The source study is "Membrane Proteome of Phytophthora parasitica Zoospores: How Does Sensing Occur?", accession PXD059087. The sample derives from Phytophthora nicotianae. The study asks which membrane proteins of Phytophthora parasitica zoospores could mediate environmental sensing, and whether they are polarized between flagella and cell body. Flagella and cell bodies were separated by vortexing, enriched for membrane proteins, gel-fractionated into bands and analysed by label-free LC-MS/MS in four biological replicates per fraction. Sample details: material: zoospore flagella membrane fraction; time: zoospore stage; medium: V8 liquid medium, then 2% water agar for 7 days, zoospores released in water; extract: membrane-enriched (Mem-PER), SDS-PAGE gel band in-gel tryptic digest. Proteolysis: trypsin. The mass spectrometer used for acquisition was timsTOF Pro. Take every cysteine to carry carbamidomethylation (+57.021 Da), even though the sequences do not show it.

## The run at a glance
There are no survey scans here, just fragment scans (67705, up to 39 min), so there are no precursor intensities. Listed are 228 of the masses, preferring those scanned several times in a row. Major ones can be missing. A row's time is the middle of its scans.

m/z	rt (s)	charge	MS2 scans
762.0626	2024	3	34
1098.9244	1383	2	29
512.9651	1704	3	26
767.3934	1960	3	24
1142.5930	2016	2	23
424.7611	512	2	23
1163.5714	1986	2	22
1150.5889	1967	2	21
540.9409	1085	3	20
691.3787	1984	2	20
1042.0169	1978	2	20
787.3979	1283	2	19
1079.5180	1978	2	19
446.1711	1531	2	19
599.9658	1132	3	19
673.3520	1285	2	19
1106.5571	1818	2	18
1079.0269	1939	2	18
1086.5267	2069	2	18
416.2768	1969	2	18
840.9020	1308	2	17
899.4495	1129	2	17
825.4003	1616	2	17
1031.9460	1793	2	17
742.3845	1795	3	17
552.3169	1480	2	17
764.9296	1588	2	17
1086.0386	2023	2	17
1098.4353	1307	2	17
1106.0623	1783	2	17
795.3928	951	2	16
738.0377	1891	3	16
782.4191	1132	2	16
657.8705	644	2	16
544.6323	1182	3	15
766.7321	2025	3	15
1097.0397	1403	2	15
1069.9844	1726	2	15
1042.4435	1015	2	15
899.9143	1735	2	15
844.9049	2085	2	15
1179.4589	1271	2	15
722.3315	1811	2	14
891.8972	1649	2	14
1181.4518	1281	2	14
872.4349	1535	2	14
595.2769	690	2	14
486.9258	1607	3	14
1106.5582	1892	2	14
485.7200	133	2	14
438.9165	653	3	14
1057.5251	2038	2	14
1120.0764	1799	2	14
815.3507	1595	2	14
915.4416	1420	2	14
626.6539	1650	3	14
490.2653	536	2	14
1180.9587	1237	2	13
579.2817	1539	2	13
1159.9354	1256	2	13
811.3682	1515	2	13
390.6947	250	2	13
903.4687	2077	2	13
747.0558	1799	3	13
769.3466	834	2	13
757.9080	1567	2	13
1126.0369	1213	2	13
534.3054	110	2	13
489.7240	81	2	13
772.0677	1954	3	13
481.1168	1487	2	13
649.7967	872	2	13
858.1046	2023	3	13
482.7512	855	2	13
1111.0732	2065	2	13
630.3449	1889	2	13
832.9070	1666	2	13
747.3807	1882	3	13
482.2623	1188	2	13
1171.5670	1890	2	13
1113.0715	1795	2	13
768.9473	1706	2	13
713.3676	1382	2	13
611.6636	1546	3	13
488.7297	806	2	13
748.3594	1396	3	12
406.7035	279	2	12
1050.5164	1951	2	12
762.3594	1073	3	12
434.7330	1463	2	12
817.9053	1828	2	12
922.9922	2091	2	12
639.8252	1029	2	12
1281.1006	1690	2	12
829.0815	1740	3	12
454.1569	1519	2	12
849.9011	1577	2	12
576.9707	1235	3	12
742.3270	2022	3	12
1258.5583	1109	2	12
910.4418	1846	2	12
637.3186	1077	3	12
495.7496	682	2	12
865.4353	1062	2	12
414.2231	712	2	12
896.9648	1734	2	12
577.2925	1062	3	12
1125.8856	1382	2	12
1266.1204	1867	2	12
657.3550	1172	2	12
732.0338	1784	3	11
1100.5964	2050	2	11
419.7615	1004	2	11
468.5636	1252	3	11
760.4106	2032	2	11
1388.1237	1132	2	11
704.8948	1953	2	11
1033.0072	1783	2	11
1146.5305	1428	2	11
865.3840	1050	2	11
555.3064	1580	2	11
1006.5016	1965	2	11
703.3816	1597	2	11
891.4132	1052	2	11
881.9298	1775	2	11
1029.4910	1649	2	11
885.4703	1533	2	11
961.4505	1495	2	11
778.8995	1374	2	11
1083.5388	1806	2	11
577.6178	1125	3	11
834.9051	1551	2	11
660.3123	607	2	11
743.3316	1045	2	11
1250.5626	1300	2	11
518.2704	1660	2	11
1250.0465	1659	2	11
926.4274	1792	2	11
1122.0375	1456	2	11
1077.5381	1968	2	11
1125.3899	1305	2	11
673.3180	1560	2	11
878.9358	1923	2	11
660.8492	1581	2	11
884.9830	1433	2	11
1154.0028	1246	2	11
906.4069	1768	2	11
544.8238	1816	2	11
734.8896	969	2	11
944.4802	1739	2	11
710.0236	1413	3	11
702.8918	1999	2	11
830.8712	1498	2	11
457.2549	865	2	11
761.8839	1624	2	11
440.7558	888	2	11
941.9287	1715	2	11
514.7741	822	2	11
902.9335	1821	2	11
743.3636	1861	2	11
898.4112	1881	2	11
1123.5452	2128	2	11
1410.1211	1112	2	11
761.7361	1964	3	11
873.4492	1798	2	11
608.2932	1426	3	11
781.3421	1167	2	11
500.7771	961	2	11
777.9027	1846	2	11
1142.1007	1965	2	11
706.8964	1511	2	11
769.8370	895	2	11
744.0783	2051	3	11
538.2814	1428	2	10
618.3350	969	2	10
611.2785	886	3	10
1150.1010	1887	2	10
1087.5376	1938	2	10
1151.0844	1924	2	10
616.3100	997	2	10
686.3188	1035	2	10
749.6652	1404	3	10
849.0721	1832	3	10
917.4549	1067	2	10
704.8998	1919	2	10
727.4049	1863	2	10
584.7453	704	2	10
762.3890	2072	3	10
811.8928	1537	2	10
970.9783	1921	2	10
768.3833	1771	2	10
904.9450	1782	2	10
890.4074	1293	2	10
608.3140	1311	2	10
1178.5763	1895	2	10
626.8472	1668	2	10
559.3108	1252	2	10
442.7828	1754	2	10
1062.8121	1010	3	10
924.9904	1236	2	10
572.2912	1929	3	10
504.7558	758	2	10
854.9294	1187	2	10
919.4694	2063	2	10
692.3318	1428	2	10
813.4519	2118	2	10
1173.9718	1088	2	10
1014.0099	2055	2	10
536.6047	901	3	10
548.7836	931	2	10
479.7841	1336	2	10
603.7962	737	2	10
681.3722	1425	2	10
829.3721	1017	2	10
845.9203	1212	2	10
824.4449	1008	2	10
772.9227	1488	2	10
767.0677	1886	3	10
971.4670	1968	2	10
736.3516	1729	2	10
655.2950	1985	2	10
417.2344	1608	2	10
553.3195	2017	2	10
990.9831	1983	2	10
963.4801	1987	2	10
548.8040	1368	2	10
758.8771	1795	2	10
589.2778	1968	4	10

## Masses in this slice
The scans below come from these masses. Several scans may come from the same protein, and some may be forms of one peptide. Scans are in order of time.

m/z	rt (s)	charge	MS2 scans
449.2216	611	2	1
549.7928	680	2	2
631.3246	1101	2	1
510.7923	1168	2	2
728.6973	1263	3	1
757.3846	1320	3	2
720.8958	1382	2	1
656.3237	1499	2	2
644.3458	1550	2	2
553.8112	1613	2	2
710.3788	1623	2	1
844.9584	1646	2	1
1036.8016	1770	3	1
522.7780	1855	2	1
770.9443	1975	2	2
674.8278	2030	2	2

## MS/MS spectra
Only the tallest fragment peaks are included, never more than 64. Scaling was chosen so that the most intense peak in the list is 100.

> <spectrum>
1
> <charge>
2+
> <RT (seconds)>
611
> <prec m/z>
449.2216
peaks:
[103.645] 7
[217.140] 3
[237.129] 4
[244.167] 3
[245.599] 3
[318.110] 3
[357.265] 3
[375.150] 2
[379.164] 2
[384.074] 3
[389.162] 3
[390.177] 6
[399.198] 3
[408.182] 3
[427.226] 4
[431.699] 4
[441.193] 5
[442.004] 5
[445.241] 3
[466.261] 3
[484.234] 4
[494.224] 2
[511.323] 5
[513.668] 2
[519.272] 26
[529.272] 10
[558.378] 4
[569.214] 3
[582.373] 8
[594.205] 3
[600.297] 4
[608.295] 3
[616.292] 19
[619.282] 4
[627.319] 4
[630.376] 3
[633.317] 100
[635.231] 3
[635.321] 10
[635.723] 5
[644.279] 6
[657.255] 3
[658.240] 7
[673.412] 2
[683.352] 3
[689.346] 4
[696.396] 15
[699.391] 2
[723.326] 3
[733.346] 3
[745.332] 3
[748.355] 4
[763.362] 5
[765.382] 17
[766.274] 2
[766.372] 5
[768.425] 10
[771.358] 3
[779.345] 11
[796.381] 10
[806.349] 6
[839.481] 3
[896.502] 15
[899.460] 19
Ion assignments: y4 = 519.272, y5 +N = 633.317, y6 +Y = 796.381, b3 +TYN = 379.164, b6 +LCA = 723.326, y3-NH3 = 389.162, y5-NH3 = 616.292, y6-NH3 = 779.345, y6-NH3²⁺ = 390.177, a2 = 237.129
Potential peptides:
  TYNLCAR (prob. 55%)

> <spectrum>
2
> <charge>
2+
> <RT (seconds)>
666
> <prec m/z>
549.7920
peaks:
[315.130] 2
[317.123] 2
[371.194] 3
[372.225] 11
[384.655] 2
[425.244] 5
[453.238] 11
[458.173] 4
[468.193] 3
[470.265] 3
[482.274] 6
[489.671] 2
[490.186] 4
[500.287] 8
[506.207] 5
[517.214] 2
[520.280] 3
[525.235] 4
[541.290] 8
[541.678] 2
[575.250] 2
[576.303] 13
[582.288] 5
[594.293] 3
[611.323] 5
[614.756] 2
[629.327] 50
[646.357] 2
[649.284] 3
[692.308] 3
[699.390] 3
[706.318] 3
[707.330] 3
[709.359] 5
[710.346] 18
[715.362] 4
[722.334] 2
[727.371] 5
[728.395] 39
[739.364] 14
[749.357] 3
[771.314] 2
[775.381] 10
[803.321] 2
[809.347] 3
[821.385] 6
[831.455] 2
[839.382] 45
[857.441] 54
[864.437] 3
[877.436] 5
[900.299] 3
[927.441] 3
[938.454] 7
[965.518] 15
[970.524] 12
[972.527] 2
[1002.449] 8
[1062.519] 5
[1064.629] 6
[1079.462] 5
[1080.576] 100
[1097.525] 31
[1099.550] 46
Ion assignments: y4 = 372.225, y5 +Q = 500.287, y6 +E = 629.327, y7 +V = 728.395, y8 +E = 857.441, y9 +L = 970.524, b3 +QLE = 371.194, b4 +V = 470.265, b6 +EQ = 727.371, y6-H2O = 611.323, b4-NH3 = 453.238, b6-H2O = 709.359, b6-NH3 = 710.346, b8-H2O = 877.436
Potential peptides:
  QLEVEQPAGK (prob. 99%)

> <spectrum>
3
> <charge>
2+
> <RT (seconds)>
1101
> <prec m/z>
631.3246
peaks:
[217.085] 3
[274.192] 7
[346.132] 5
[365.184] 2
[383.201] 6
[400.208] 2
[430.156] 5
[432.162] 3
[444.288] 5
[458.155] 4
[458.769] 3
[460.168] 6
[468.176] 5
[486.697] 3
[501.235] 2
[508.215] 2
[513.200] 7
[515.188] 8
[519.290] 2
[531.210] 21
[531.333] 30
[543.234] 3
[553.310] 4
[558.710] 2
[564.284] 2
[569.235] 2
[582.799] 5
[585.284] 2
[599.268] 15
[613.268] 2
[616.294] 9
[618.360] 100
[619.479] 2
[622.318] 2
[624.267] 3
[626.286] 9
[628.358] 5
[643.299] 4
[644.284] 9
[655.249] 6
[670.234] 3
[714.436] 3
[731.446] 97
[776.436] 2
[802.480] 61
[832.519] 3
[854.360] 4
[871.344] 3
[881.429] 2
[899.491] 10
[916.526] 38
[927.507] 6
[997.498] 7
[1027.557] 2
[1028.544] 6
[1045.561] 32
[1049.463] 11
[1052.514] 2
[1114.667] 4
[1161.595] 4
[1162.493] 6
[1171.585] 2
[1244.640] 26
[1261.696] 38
Ion assignments: no assignments
Potential peptides: no peptide assigned

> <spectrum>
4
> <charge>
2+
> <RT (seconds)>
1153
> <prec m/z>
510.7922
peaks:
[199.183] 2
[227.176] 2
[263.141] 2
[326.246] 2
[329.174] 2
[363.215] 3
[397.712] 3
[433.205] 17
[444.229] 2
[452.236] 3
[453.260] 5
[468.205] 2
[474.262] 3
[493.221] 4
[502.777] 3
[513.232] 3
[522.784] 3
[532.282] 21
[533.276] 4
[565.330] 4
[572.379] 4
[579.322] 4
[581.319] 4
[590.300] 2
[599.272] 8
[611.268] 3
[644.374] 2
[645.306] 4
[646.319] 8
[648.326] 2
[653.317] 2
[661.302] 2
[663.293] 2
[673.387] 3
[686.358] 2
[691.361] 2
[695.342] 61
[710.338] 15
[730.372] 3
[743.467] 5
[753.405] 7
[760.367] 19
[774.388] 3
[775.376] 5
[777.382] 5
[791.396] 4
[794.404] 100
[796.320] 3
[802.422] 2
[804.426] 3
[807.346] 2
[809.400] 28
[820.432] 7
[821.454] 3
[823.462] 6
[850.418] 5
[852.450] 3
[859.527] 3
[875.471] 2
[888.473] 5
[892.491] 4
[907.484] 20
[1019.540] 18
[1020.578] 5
Ion assignments: y4 = 433.205, y5 +V = 532.282, y6 +Y = 695.342, y7 +V = 794.404, y7²⁺ = 397.712, y8 +I = 907.484, b2 +LI = 227.176, b3 +V = 326.246, y7-NH3 = 777.382, a2 = 199.183, prec = 1020.578, int. VY = 263.141
Potential peptides:
  LIVYVGNDK (prob. 99%)

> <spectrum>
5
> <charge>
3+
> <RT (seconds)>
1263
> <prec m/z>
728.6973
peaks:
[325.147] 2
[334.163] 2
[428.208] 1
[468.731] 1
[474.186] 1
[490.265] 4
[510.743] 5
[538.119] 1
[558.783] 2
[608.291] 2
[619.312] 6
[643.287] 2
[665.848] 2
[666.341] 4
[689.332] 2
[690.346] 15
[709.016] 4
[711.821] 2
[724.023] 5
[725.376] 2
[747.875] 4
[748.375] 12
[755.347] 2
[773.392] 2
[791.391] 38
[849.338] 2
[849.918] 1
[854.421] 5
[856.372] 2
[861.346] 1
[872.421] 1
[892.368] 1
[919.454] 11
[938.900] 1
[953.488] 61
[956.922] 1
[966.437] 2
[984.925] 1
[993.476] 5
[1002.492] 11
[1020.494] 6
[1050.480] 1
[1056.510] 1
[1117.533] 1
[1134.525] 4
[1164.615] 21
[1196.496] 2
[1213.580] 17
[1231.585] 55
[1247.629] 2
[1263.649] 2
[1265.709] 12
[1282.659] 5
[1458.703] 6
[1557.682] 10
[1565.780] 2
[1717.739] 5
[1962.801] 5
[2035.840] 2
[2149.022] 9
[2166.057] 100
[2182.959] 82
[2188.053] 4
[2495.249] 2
Ion assignments: y4 = 490.265, y5 +E = 619.312, y6 +A = 690.346, y7 +T = 791.391, y8 +Q = 919.454, y9 +T = 1020.494, y11 +PN = 1231.585, y15²⁺ = 872.421, y17²⁺ +NQ = 993.476, b6 = 725.376, b7 +E = 854.421, b8 +V = 953.488, b13²⁺ = 747.875, b14 +A = 1565.780, y9-H2O = 1002.492, y11-H2O = 1213.580, b8-NH3²⁺ = 468.731, b11-H2O = 1247.629
Potential peptides:
  VVNQHFEVPNTQTAEDVTR (prob. 99%)

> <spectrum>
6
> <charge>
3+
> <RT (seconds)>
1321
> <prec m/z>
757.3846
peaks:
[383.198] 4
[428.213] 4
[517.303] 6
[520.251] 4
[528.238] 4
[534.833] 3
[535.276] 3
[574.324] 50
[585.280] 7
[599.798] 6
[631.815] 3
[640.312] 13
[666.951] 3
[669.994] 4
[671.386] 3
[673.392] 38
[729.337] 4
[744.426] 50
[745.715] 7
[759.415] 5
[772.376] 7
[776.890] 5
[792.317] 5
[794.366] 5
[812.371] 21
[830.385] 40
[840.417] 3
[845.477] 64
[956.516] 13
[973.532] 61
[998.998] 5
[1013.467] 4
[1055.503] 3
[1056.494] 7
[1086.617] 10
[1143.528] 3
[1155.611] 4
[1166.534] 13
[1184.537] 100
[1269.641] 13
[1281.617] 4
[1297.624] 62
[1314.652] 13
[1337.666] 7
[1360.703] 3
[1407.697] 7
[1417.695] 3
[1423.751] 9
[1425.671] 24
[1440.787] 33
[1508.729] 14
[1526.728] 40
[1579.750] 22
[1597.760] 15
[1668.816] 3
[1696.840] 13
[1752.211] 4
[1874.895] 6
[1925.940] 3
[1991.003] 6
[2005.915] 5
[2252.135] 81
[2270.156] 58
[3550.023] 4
Ion assignments: no assignments
Potential peptides: unknown

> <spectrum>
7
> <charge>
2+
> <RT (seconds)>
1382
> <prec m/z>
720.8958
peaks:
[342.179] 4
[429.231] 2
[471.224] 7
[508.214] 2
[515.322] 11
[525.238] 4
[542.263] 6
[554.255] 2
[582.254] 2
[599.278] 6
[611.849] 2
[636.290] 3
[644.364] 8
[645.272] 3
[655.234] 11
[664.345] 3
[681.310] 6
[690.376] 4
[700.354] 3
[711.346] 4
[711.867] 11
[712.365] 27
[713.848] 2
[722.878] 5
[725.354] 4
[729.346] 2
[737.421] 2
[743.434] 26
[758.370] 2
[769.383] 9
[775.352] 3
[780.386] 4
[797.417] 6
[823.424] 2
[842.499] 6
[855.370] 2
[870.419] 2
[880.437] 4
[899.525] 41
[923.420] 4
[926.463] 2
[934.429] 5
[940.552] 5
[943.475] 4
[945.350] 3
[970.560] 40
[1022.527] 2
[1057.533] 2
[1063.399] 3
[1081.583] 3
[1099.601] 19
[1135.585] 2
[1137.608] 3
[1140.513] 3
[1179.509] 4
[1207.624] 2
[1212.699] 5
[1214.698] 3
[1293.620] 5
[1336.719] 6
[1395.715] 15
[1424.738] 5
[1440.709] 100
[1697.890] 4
Ion assignments: y5 = 515.322, y6 +E = 644.364, y7 +V = 743.434, y8 +V = 842.499, y9 +G = 899.525, y10 +A = 970.560, y11 +E = 1099.601, y12 +L = 1212.699, b3 +NNL = 342.179, b4 +E = 471.224, b5 +A = 542.263, b6 +G = 599.278, b8 +VV = 797.417, b9 +E = 926.463, b12 +PAI = 1207.624, y11-H2O = 1081.583, b5-NH3 = 525.238, b6-NH3 = 582.254, b8-NH3 = 780.386, prec-NH3²⁺ = 712.365
Potential peptides:
  NNLEAGVVEPAISK (prob. 99%)

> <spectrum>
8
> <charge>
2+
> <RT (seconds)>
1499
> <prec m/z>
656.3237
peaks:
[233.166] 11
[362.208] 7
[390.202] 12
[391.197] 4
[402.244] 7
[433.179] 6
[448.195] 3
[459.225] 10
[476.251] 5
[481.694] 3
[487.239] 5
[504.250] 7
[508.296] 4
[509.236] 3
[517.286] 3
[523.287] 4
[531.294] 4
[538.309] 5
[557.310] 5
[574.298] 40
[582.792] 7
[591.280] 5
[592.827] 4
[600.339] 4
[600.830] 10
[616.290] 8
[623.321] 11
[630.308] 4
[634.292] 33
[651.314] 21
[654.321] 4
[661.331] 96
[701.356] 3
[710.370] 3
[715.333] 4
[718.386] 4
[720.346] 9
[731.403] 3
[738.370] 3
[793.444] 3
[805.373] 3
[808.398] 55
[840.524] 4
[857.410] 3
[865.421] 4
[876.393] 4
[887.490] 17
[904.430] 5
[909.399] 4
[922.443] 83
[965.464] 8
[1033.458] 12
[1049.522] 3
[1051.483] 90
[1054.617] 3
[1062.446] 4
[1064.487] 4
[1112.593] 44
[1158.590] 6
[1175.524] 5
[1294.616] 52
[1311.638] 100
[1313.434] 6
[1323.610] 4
Ion assignments: y3 +QVR = 402.244, y5 +GD = 574.298, y6 +S = 661.331, y7 +F = 808.398, y8 +N = 922.443, y9 +E = 1051.483, y10²⁺ +L = 582.792, b3 +FLE = 390.202, b4 +N = 504.250, b5 +F = 651.314, y8-H2O = 904.430, y9-H2O = 1033.458, b5-NH3 = 634.292, b6-H2O = 720.346, a2 = 233.166, a3 = 362.208, a4 = 476.251, a5 = 623.321, prec = 1311.638
Potential peptides:
  FLENFSGDQVR (prob. 99%)

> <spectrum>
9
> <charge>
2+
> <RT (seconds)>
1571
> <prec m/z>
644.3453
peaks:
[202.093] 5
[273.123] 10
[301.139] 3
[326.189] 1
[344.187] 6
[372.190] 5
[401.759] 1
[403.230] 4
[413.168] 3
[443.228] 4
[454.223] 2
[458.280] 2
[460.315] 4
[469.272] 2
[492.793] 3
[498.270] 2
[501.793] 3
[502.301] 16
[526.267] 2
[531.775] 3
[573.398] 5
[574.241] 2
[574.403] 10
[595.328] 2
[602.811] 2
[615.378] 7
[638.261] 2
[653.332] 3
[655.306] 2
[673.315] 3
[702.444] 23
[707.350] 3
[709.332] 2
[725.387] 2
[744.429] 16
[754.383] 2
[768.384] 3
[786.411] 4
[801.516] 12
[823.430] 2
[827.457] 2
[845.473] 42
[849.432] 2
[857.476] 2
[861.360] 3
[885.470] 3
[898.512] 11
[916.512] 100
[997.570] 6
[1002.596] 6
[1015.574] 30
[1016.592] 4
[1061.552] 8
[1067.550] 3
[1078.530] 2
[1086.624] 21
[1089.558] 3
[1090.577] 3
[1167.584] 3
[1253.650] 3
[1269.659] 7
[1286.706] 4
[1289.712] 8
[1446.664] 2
Ion assignments: y3 +LDR = 403.230, y4 +V = 502.301, y5 +L = 615.378, y6 +E = 744.429, y7 +T = 845.473, y8 +A = 916.512, y9 +V = 1015.574, y10 +A = 1086.624, b3 +SNA = 273.123, b4 +V = 372.190, b5 +A = 443.228, b7 +TE = 673.315, b8 +L = 786.411, b9 +V = 885.470, y7-H2O = 827.457, y8-H2O = 898.512, y9-H2O = 997.570, b6-H2O = 526.267, b7-H2O = 655.306, b8-H2O = 768.384, a9 = 857.476
Potential peptides:
  SNAVATELVLDR (prob. 90%)

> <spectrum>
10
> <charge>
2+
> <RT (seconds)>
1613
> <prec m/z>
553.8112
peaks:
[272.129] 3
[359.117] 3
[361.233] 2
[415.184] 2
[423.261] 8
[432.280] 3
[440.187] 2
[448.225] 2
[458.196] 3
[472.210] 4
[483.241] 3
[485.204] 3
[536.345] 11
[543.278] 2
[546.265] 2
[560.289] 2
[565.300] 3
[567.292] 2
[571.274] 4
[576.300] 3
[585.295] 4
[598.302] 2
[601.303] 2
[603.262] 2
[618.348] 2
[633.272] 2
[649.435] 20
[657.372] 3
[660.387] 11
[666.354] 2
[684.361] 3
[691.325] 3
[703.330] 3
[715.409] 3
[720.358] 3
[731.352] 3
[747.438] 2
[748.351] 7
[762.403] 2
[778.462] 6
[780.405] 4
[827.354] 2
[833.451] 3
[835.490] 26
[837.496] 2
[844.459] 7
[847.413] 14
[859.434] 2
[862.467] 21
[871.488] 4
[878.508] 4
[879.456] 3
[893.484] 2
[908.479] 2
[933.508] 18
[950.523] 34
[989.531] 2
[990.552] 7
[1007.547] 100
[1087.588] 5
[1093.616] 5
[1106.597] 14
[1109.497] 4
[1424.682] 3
Ion assignments: y3 +YIK = 423.261, y4 +I = 536.345, y5 +L = 649.435, y6 +E = 778.462, y7 +G = 835.490, y8 +D = 950.523, y9 +G = 1007.547, b3 +VGD = 272.129, b5 +GE = 458.196, b6 +L = 571.274, b7 +I = 684.361, b8 +Y = 847.413, y8-NH3 = 933.508, y9-H2O = 989.531, b7-H2O = 666.354, a6 = 543.278, int. DGEL = 415.184
Potential peptides:
  VGDGELIYIK (prob. 99%)

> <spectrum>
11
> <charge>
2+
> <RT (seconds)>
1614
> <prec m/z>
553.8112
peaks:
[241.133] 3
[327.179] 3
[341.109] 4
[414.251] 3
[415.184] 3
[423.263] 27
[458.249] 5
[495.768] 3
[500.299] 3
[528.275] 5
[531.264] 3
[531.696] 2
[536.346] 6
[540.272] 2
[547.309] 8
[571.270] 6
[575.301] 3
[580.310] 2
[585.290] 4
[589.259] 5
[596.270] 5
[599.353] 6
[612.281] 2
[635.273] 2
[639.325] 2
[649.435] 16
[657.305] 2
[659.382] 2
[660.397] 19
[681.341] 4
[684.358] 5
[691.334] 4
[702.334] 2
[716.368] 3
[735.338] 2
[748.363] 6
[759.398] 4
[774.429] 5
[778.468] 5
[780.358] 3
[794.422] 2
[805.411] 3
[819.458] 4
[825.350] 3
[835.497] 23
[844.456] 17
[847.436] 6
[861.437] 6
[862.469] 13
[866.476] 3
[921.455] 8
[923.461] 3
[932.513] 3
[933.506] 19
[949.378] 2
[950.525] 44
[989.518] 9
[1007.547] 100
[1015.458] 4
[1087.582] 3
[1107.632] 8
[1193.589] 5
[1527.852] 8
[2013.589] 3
Same precursor as scan 10 and at about the same time. Shared peaks include scan 10's b7, y3, y4, y5, y6, y7, y8 and y9.
Ion assignments: y3 +YIK = 423.263, y4 +I = 536.346, y5 +L = 649.435, y6 +E = 778.468, y7 +G = 835.497, y8 +D = 950.525, y9 +G = 1007.547, b6 = 571.270, b7 +I = 684.358, b8 +Y = 847.436, y8-H2O = 932.513, y8-NH3 = 933.506, y9-H2O = 989.518, y9-NH3²⁺ = 495.768, int. DGEL = 415.184
Potential peptides:
  VGDGELIYIK (prob. 99%)

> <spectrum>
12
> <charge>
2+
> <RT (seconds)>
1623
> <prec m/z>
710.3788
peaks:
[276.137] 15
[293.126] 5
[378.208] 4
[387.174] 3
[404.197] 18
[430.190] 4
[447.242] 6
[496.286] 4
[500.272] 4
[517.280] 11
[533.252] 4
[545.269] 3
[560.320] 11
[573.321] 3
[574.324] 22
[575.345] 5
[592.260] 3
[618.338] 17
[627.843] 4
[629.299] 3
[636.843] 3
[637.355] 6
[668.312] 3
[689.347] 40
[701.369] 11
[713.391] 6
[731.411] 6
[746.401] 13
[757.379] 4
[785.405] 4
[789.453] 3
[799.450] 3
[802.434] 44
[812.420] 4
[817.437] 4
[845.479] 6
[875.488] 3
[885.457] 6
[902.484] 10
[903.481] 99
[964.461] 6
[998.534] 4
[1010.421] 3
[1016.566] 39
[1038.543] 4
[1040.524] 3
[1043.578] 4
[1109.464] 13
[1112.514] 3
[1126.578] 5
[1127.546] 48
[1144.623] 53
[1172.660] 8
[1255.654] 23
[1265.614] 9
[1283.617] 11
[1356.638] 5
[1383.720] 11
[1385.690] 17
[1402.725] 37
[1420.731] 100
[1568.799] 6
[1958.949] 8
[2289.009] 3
Ion assignments: y5 = 574.324, y6 +D = 689.347, y7 +L = 802.434, y8 +T = 903.481, y9 +L = 1016.566, y10 +Q = 1144.623, y11²⁺ +Q = 636.843, b2 +FQ = 276.137, b3 +Q = 404.197, b4 +L = 517.280, b6 +TL = 731.411, y4-NH3 = 500.272, y7-NH3 = 785.405, y11-H2O²⁺ = 627.843, b3-NH3 = 387.174, b6-H2O = 713.391, b8-H2O = 885.457, b11-H2O = 1255.654, prec-H2O²⁺ = 701.369
Potential peptides:
  FQQLTLDGQEIK (prob. 99%)

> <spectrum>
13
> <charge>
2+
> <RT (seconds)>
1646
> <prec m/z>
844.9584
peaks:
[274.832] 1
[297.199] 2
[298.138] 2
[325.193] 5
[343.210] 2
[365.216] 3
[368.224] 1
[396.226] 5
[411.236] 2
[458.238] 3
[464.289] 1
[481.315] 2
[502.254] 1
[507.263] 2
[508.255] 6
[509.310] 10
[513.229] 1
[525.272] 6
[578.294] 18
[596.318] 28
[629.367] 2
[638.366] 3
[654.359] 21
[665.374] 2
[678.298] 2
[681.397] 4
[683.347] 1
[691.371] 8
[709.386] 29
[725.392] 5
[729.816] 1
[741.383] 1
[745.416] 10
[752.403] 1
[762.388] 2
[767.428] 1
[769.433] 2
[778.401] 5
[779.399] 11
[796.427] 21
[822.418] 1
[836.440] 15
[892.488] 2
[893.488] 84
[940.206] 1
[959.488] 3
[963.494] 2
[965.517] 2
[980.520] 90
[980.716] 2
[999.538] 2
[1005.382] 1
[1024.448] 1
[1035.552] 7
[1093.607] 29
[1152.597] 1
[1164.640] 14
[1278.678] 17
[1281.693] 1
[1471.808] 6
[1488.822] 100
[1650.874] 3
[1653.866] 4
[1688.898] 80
Ion assignments: y3 +APR = 343.210, y4 +D = 458.238, y6 +PV = 654.359, y7 +A = 725.392, y10 +SPA = 980.520, y11 +I = 1093.607, y12 +A = 1164.640, y13 +N = 1278.678, y15 +PI = 1488.822, b3 +EAP = 298.138, b5 +IN = 525.272, b7 +AI = 709.386, b8 +S = 796.427, b9 +P = 893.488, b11 +AA = 1035.552, y10-NH3 = 963.494, y15-NH3 = 1471.808, b5-H2O = 507.263, b6-H2O = 578.294, b7-H2O = 691.371, b8-H2O = 778.401, b8-NH3 = 779.399, a7 = 681.397, prec-NH3²⁺ = 836.440, prec = 1688.898, int. APIN = 396.226, int. PINAI = 509.310
Potential peptides:
  EAPINAISPAAPVDAPR (prob. 99%)

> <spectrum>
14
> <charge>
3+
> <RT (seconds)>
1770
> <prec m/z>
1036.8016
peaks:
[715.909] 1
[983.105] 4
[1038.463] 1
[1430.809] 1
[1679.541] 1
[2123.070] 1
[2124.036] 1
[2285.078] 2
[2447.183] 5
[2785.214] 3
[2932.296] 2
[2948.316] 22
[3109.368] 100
Ion assignments: no assignments
Potential peptides: unknown

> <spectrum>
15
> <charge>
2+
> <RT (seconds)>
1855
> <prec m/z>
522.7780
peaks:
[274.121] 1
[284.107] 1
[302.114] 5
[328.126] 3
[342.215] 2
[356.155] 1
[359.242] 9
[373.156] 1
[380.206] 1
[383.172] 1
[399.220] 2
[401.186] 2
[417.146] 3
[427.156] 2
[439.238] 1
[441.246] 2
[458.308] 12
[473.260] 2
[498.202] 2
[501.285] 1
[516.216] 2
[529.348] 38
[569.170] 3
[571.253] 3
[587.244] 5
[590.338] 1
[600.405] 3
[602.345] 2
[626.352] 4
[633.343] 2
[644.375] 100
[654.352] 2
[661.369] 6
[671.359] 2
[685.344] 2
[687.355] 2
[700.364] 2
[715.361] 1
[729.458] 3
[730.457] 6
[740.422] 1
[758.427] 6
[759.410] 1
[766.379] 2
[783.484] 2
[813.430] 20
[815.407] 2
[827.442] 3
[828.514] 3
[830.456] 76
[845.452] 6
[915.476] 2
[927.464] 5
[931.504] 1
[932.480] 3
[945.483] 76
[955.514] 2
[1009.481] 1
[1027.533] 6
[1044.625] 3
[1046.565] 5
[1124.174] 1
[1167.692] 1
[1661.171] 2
Ion assignments: y3 +LAR = 359.242, y4 +V = 458.308, y5 +A = 529.348, y6 +D = 644.375, y7 +W = 830.456, y8 +D = 945.483, b3 +VDW = 401.186, b4 +D = 516.216, b5 +A = 587.244, y3-NH3 = 342.215, y7-NH3 = 813.430, y8-H2O = 927.464, b3-H2O = 383.172, b4-H2O = 498.202, int. DW-CO = 274.121, int. DW = 302.114
Potential peptides:
  VDWDAVLAR (prob. 99%)

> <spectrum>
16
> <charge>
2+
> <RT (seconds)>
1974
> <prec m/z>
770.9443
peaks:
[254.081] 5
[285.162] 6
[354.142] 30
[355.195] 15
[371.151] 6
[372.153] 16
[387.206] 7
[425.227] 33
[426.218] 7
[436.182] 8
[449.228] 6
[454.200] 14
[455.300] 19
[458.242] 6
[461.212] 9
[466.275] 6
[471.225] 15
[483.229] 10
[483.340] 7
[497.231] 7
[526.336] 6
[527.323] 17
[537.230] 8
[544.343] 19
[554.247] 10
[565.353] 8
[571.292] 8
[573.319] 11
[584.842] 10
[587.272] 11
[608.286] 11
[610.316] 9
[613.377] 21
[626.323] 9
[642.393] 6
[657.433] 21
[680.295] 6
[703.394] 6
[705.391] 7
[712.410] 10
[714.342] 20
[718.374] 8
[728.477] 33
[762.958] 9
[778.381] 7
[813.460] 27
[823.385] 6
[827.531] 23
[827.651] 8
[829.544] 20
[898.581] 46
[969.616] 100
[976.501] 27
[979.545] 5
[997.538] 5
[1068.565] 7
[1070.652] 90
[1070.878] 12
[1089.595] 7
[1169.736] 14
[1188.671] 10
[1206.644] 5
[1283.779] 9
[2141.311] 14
Ion assignments: y5 = 544.343, y6 +I = 657.433, y7 +A = 728.477, y8 +V = 827.531, y9 +A = 898.581, y10 +A = 969.616, y11 +T = 1070.652, y12 +V = 1169.736, y13 +N = 1283.779, y13²⁺ = 642.393, b3 +EQN = 372.153, b4 +V = 471.225, b7 +TAA = 714.342, b10 +VAI = 997.538, b11 +A = 1068.565, y4-H2O = 455.300, y5-NH3 = 527.323, b3-H2O = 354.142, b4-NH3 = 454.200, b10-H2O = 979.545
Potential peptides:
  EQNVTAAVAIANIVK (prob. 99%)

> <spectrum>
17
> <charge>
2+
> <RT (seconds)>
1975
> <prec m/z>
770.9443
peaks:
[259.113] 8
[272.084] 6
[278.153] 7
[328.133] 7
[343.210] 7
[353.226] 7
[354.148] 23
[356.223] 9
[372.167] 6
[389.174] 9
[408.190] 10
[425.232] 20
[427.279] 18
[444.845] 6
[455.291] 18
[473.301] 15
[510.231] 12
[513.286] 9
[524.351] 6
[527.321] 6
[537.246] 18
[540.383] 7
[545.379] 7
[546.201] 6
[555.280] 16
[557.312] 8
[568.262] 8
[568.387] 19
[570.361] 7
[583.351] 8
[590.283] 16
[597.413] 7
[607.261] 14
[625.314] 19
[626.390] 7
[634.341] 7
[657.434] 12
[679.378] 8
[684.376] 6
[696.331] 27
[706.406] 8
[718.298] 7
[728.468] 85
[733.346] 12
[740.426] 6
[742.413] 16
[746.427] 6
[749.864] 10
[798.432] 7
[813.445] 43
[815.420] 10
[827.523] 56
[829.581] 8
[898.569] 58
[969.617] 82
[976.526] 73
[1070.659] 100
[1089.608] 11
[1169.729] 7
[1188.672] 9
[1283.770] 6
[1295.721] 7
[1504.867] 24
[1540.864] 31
Same precursor as scan 16 and at about the same time. Recurring here: that scan's y6, y7, y8, y9, y10, y11, y12 and y13.
Ion assignments: y4 = 473.301, y6 +IA = 657.434, y7 +A = 728.468, y8 +V = 827.523, y9 +A = 898.569, y10 +A = 969.617, y11 +T = 1070.659, y12 +V = 1169.729, y13 +N = 1283.770, y14²⁺ +Q = 706.406, b13 = 1295.721, y5-NH3 = 527.321, y7-NH3²⁺ = 356.223, b7-H2O = 696.331, prec = 1540.864
Potential peptides:
  EQNVTAAVAIANIVK (prob. 99%)

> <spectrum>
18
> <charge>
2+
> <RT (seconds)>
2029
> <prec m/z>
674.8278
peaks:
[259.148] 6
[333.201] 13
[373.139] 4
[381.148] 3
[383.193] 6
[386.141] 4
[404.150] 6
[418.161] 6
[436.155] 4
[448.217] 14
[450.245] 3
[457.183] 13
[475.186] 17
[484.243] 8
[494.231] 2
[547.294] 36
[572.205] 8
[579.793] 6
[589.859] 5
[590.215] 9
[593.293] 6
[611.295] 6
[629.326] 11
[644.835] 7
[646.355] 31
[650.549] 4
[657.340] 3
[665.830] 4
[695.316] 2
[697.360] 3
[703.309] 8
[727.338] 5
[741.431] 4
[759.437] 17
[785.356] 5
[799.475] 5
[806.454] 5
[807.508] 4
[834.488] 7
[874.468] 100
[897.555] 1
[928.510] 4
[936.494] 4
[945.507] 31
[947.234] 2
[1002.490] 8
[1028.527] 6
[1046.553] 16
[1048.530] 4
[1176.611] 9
Ion assignments: y4 = 448.217, y6 +VV = 646.355, y7 +L = 759.437, y8 +D = 874.468, y9 +A = 945.507, y10 +T = 1046.553, b3 +(+42.01)-MET = 404.150, b4 +A = 475.186, b5 +D = 590.215, y6-NH3 = 629.326, y7-H2O = 741.431, y11-NH3²⁺ = 579.793, b3-H2O = 386.141, b5-H2O = 572.205
Potential peptides:
  (+42.01)-METADLVVDGTR (prob. 99%)

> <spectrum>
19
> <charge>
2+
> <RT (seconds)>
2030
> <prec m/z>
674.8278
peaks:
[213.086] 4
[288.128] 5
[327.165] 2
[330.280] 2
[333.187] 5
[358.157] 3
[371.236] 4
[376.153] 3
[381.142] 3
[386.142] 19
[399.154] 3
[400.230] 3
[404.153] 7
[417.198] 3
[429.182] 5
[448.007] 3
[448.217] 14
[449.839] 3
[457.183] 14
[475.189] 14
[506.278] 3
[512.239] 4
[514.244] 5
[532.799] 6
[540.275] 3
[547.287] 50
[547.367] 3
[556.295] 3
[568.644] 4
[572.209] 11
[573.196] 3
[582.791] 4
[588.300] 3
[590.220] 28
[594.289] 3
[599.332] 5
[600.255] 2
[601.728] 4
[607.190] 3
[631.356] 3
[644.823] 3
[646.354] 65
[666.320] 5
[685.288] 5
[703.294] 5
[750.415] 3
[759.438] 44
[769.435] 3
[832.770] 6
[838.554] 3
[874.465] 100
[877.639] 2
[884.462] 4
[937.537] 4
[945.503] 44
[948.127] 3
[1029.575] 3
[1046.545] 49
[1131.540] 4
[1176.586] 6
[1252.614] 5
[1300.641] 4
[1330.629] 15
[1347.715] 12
The same precursor as scan 18 and at about the same time. Shared peaks include that scan's b4, b5, y4, y6, y7, y8, y9 and y10.
Ion assignments: y3 +GTR = 333.187, y4 +D = 448.217, y5 +V = 547.287, y6 +V = 646.354, y7 +L = 759.438, y8 +D = 874.465, y9 +A = 945.503, y10 +T = 1046.545, y11²⁺ +E = 588.300, b3 +(+42.01)-MET = 404.153, b4 +A = 475.189, b5 +D = 590.220, b6 +L = 703.294, b3-H2O = 386.142, b4-H2O = 457.183, b5-H2O = 572.209, b6-H2O = 685.288, a3 = 376.153, prec-NH3²⁺ = 666.320
Potential peptides:
  (+42.01)-METADLVVDGTR (prob. 99%)

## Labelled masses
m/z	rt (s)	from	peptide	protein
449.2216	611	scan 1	TYNLCAR (uncertain)	1-phosphatidylinositol 4-kinase (W2MS87), if the peptide is right
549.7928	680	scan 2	QLEVEQPAGK	T-complex protein 1 subunit alpha (W2I1J7)
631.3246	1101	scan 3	no label	-
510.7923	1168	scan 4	LIVYVGNDK	U-box domain-containing protein (W2G3X0)
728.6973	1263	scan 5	VVNQHFEVPNTQTAEDVTR	1-phosphatidylinositol 4-kinase (W2MS87)
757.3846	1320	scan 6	no label	-
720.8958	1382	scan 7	NNLEAGVVEPAISK	T-complex protein 1 subunit alpha (W2I1J7)
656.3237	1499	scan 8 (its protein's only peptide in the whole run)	FLENFSGDQVR	Aldehyde dehydrogenase (W2KBW3) (rests on one peptide)
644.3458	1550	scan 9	SNAVATELVLDR	1-phosphatidylinositol 4-kinase (W2MS87)
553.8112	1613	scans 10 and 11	VGDGELIYIK	T-complex protein 1 subunit alpha (W2I1J7)
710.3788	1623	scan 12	FQQLTLDGQEIK	U-box domain-containing protein (W2G3X0)
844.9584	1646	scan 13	EAPINAISPAAPVDAPR	AGC/PKA protein kinase (W2P4J1)
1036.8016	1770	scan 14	no label	-
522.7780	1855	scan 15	VDWDAVLAR	AGC/PKA protein kinase (W2P4J1)
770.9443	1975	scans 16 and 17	EQNVTAAVAIANIVK	T-complex protein 1 subunit alpha (W2I1J7)
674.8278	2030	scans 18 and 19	(+42.01)-METADLVVDGTR	T-complex protein 1 subunit alpha (W2I1J7)

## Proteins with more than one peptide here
- Scans 2, 7, 10, 11, 16, 17, 18 and 19: 5 peptides of T-complex protein 1 subunit alpha (L916_18531, W2I1J7). These scans cover residues 1-12, 20-34, 65-74, 361-370 and 502-515 of its 546 residues.
- Scans 4 and 12: 2 peptides of U-box domain-containing protein (L914_16598, W2G3X0). These scans cover residues 205-216 and 236-244 of its 670 residues.
- Scans 5 and 9: 2 peptides of 1-phosphatidylinositol 4-kinase (L914_15347, W2MS87). These scans cover residues 248-259 and 350-368 of its 963 residues. Scan 1 may belong here too.
- Scans 13 and 15: 2 peptides of AGC/PKA protein kinase (L914_01581, W2P4J1). These scans cover residues 15-31 and 324-332 of its 379 residues.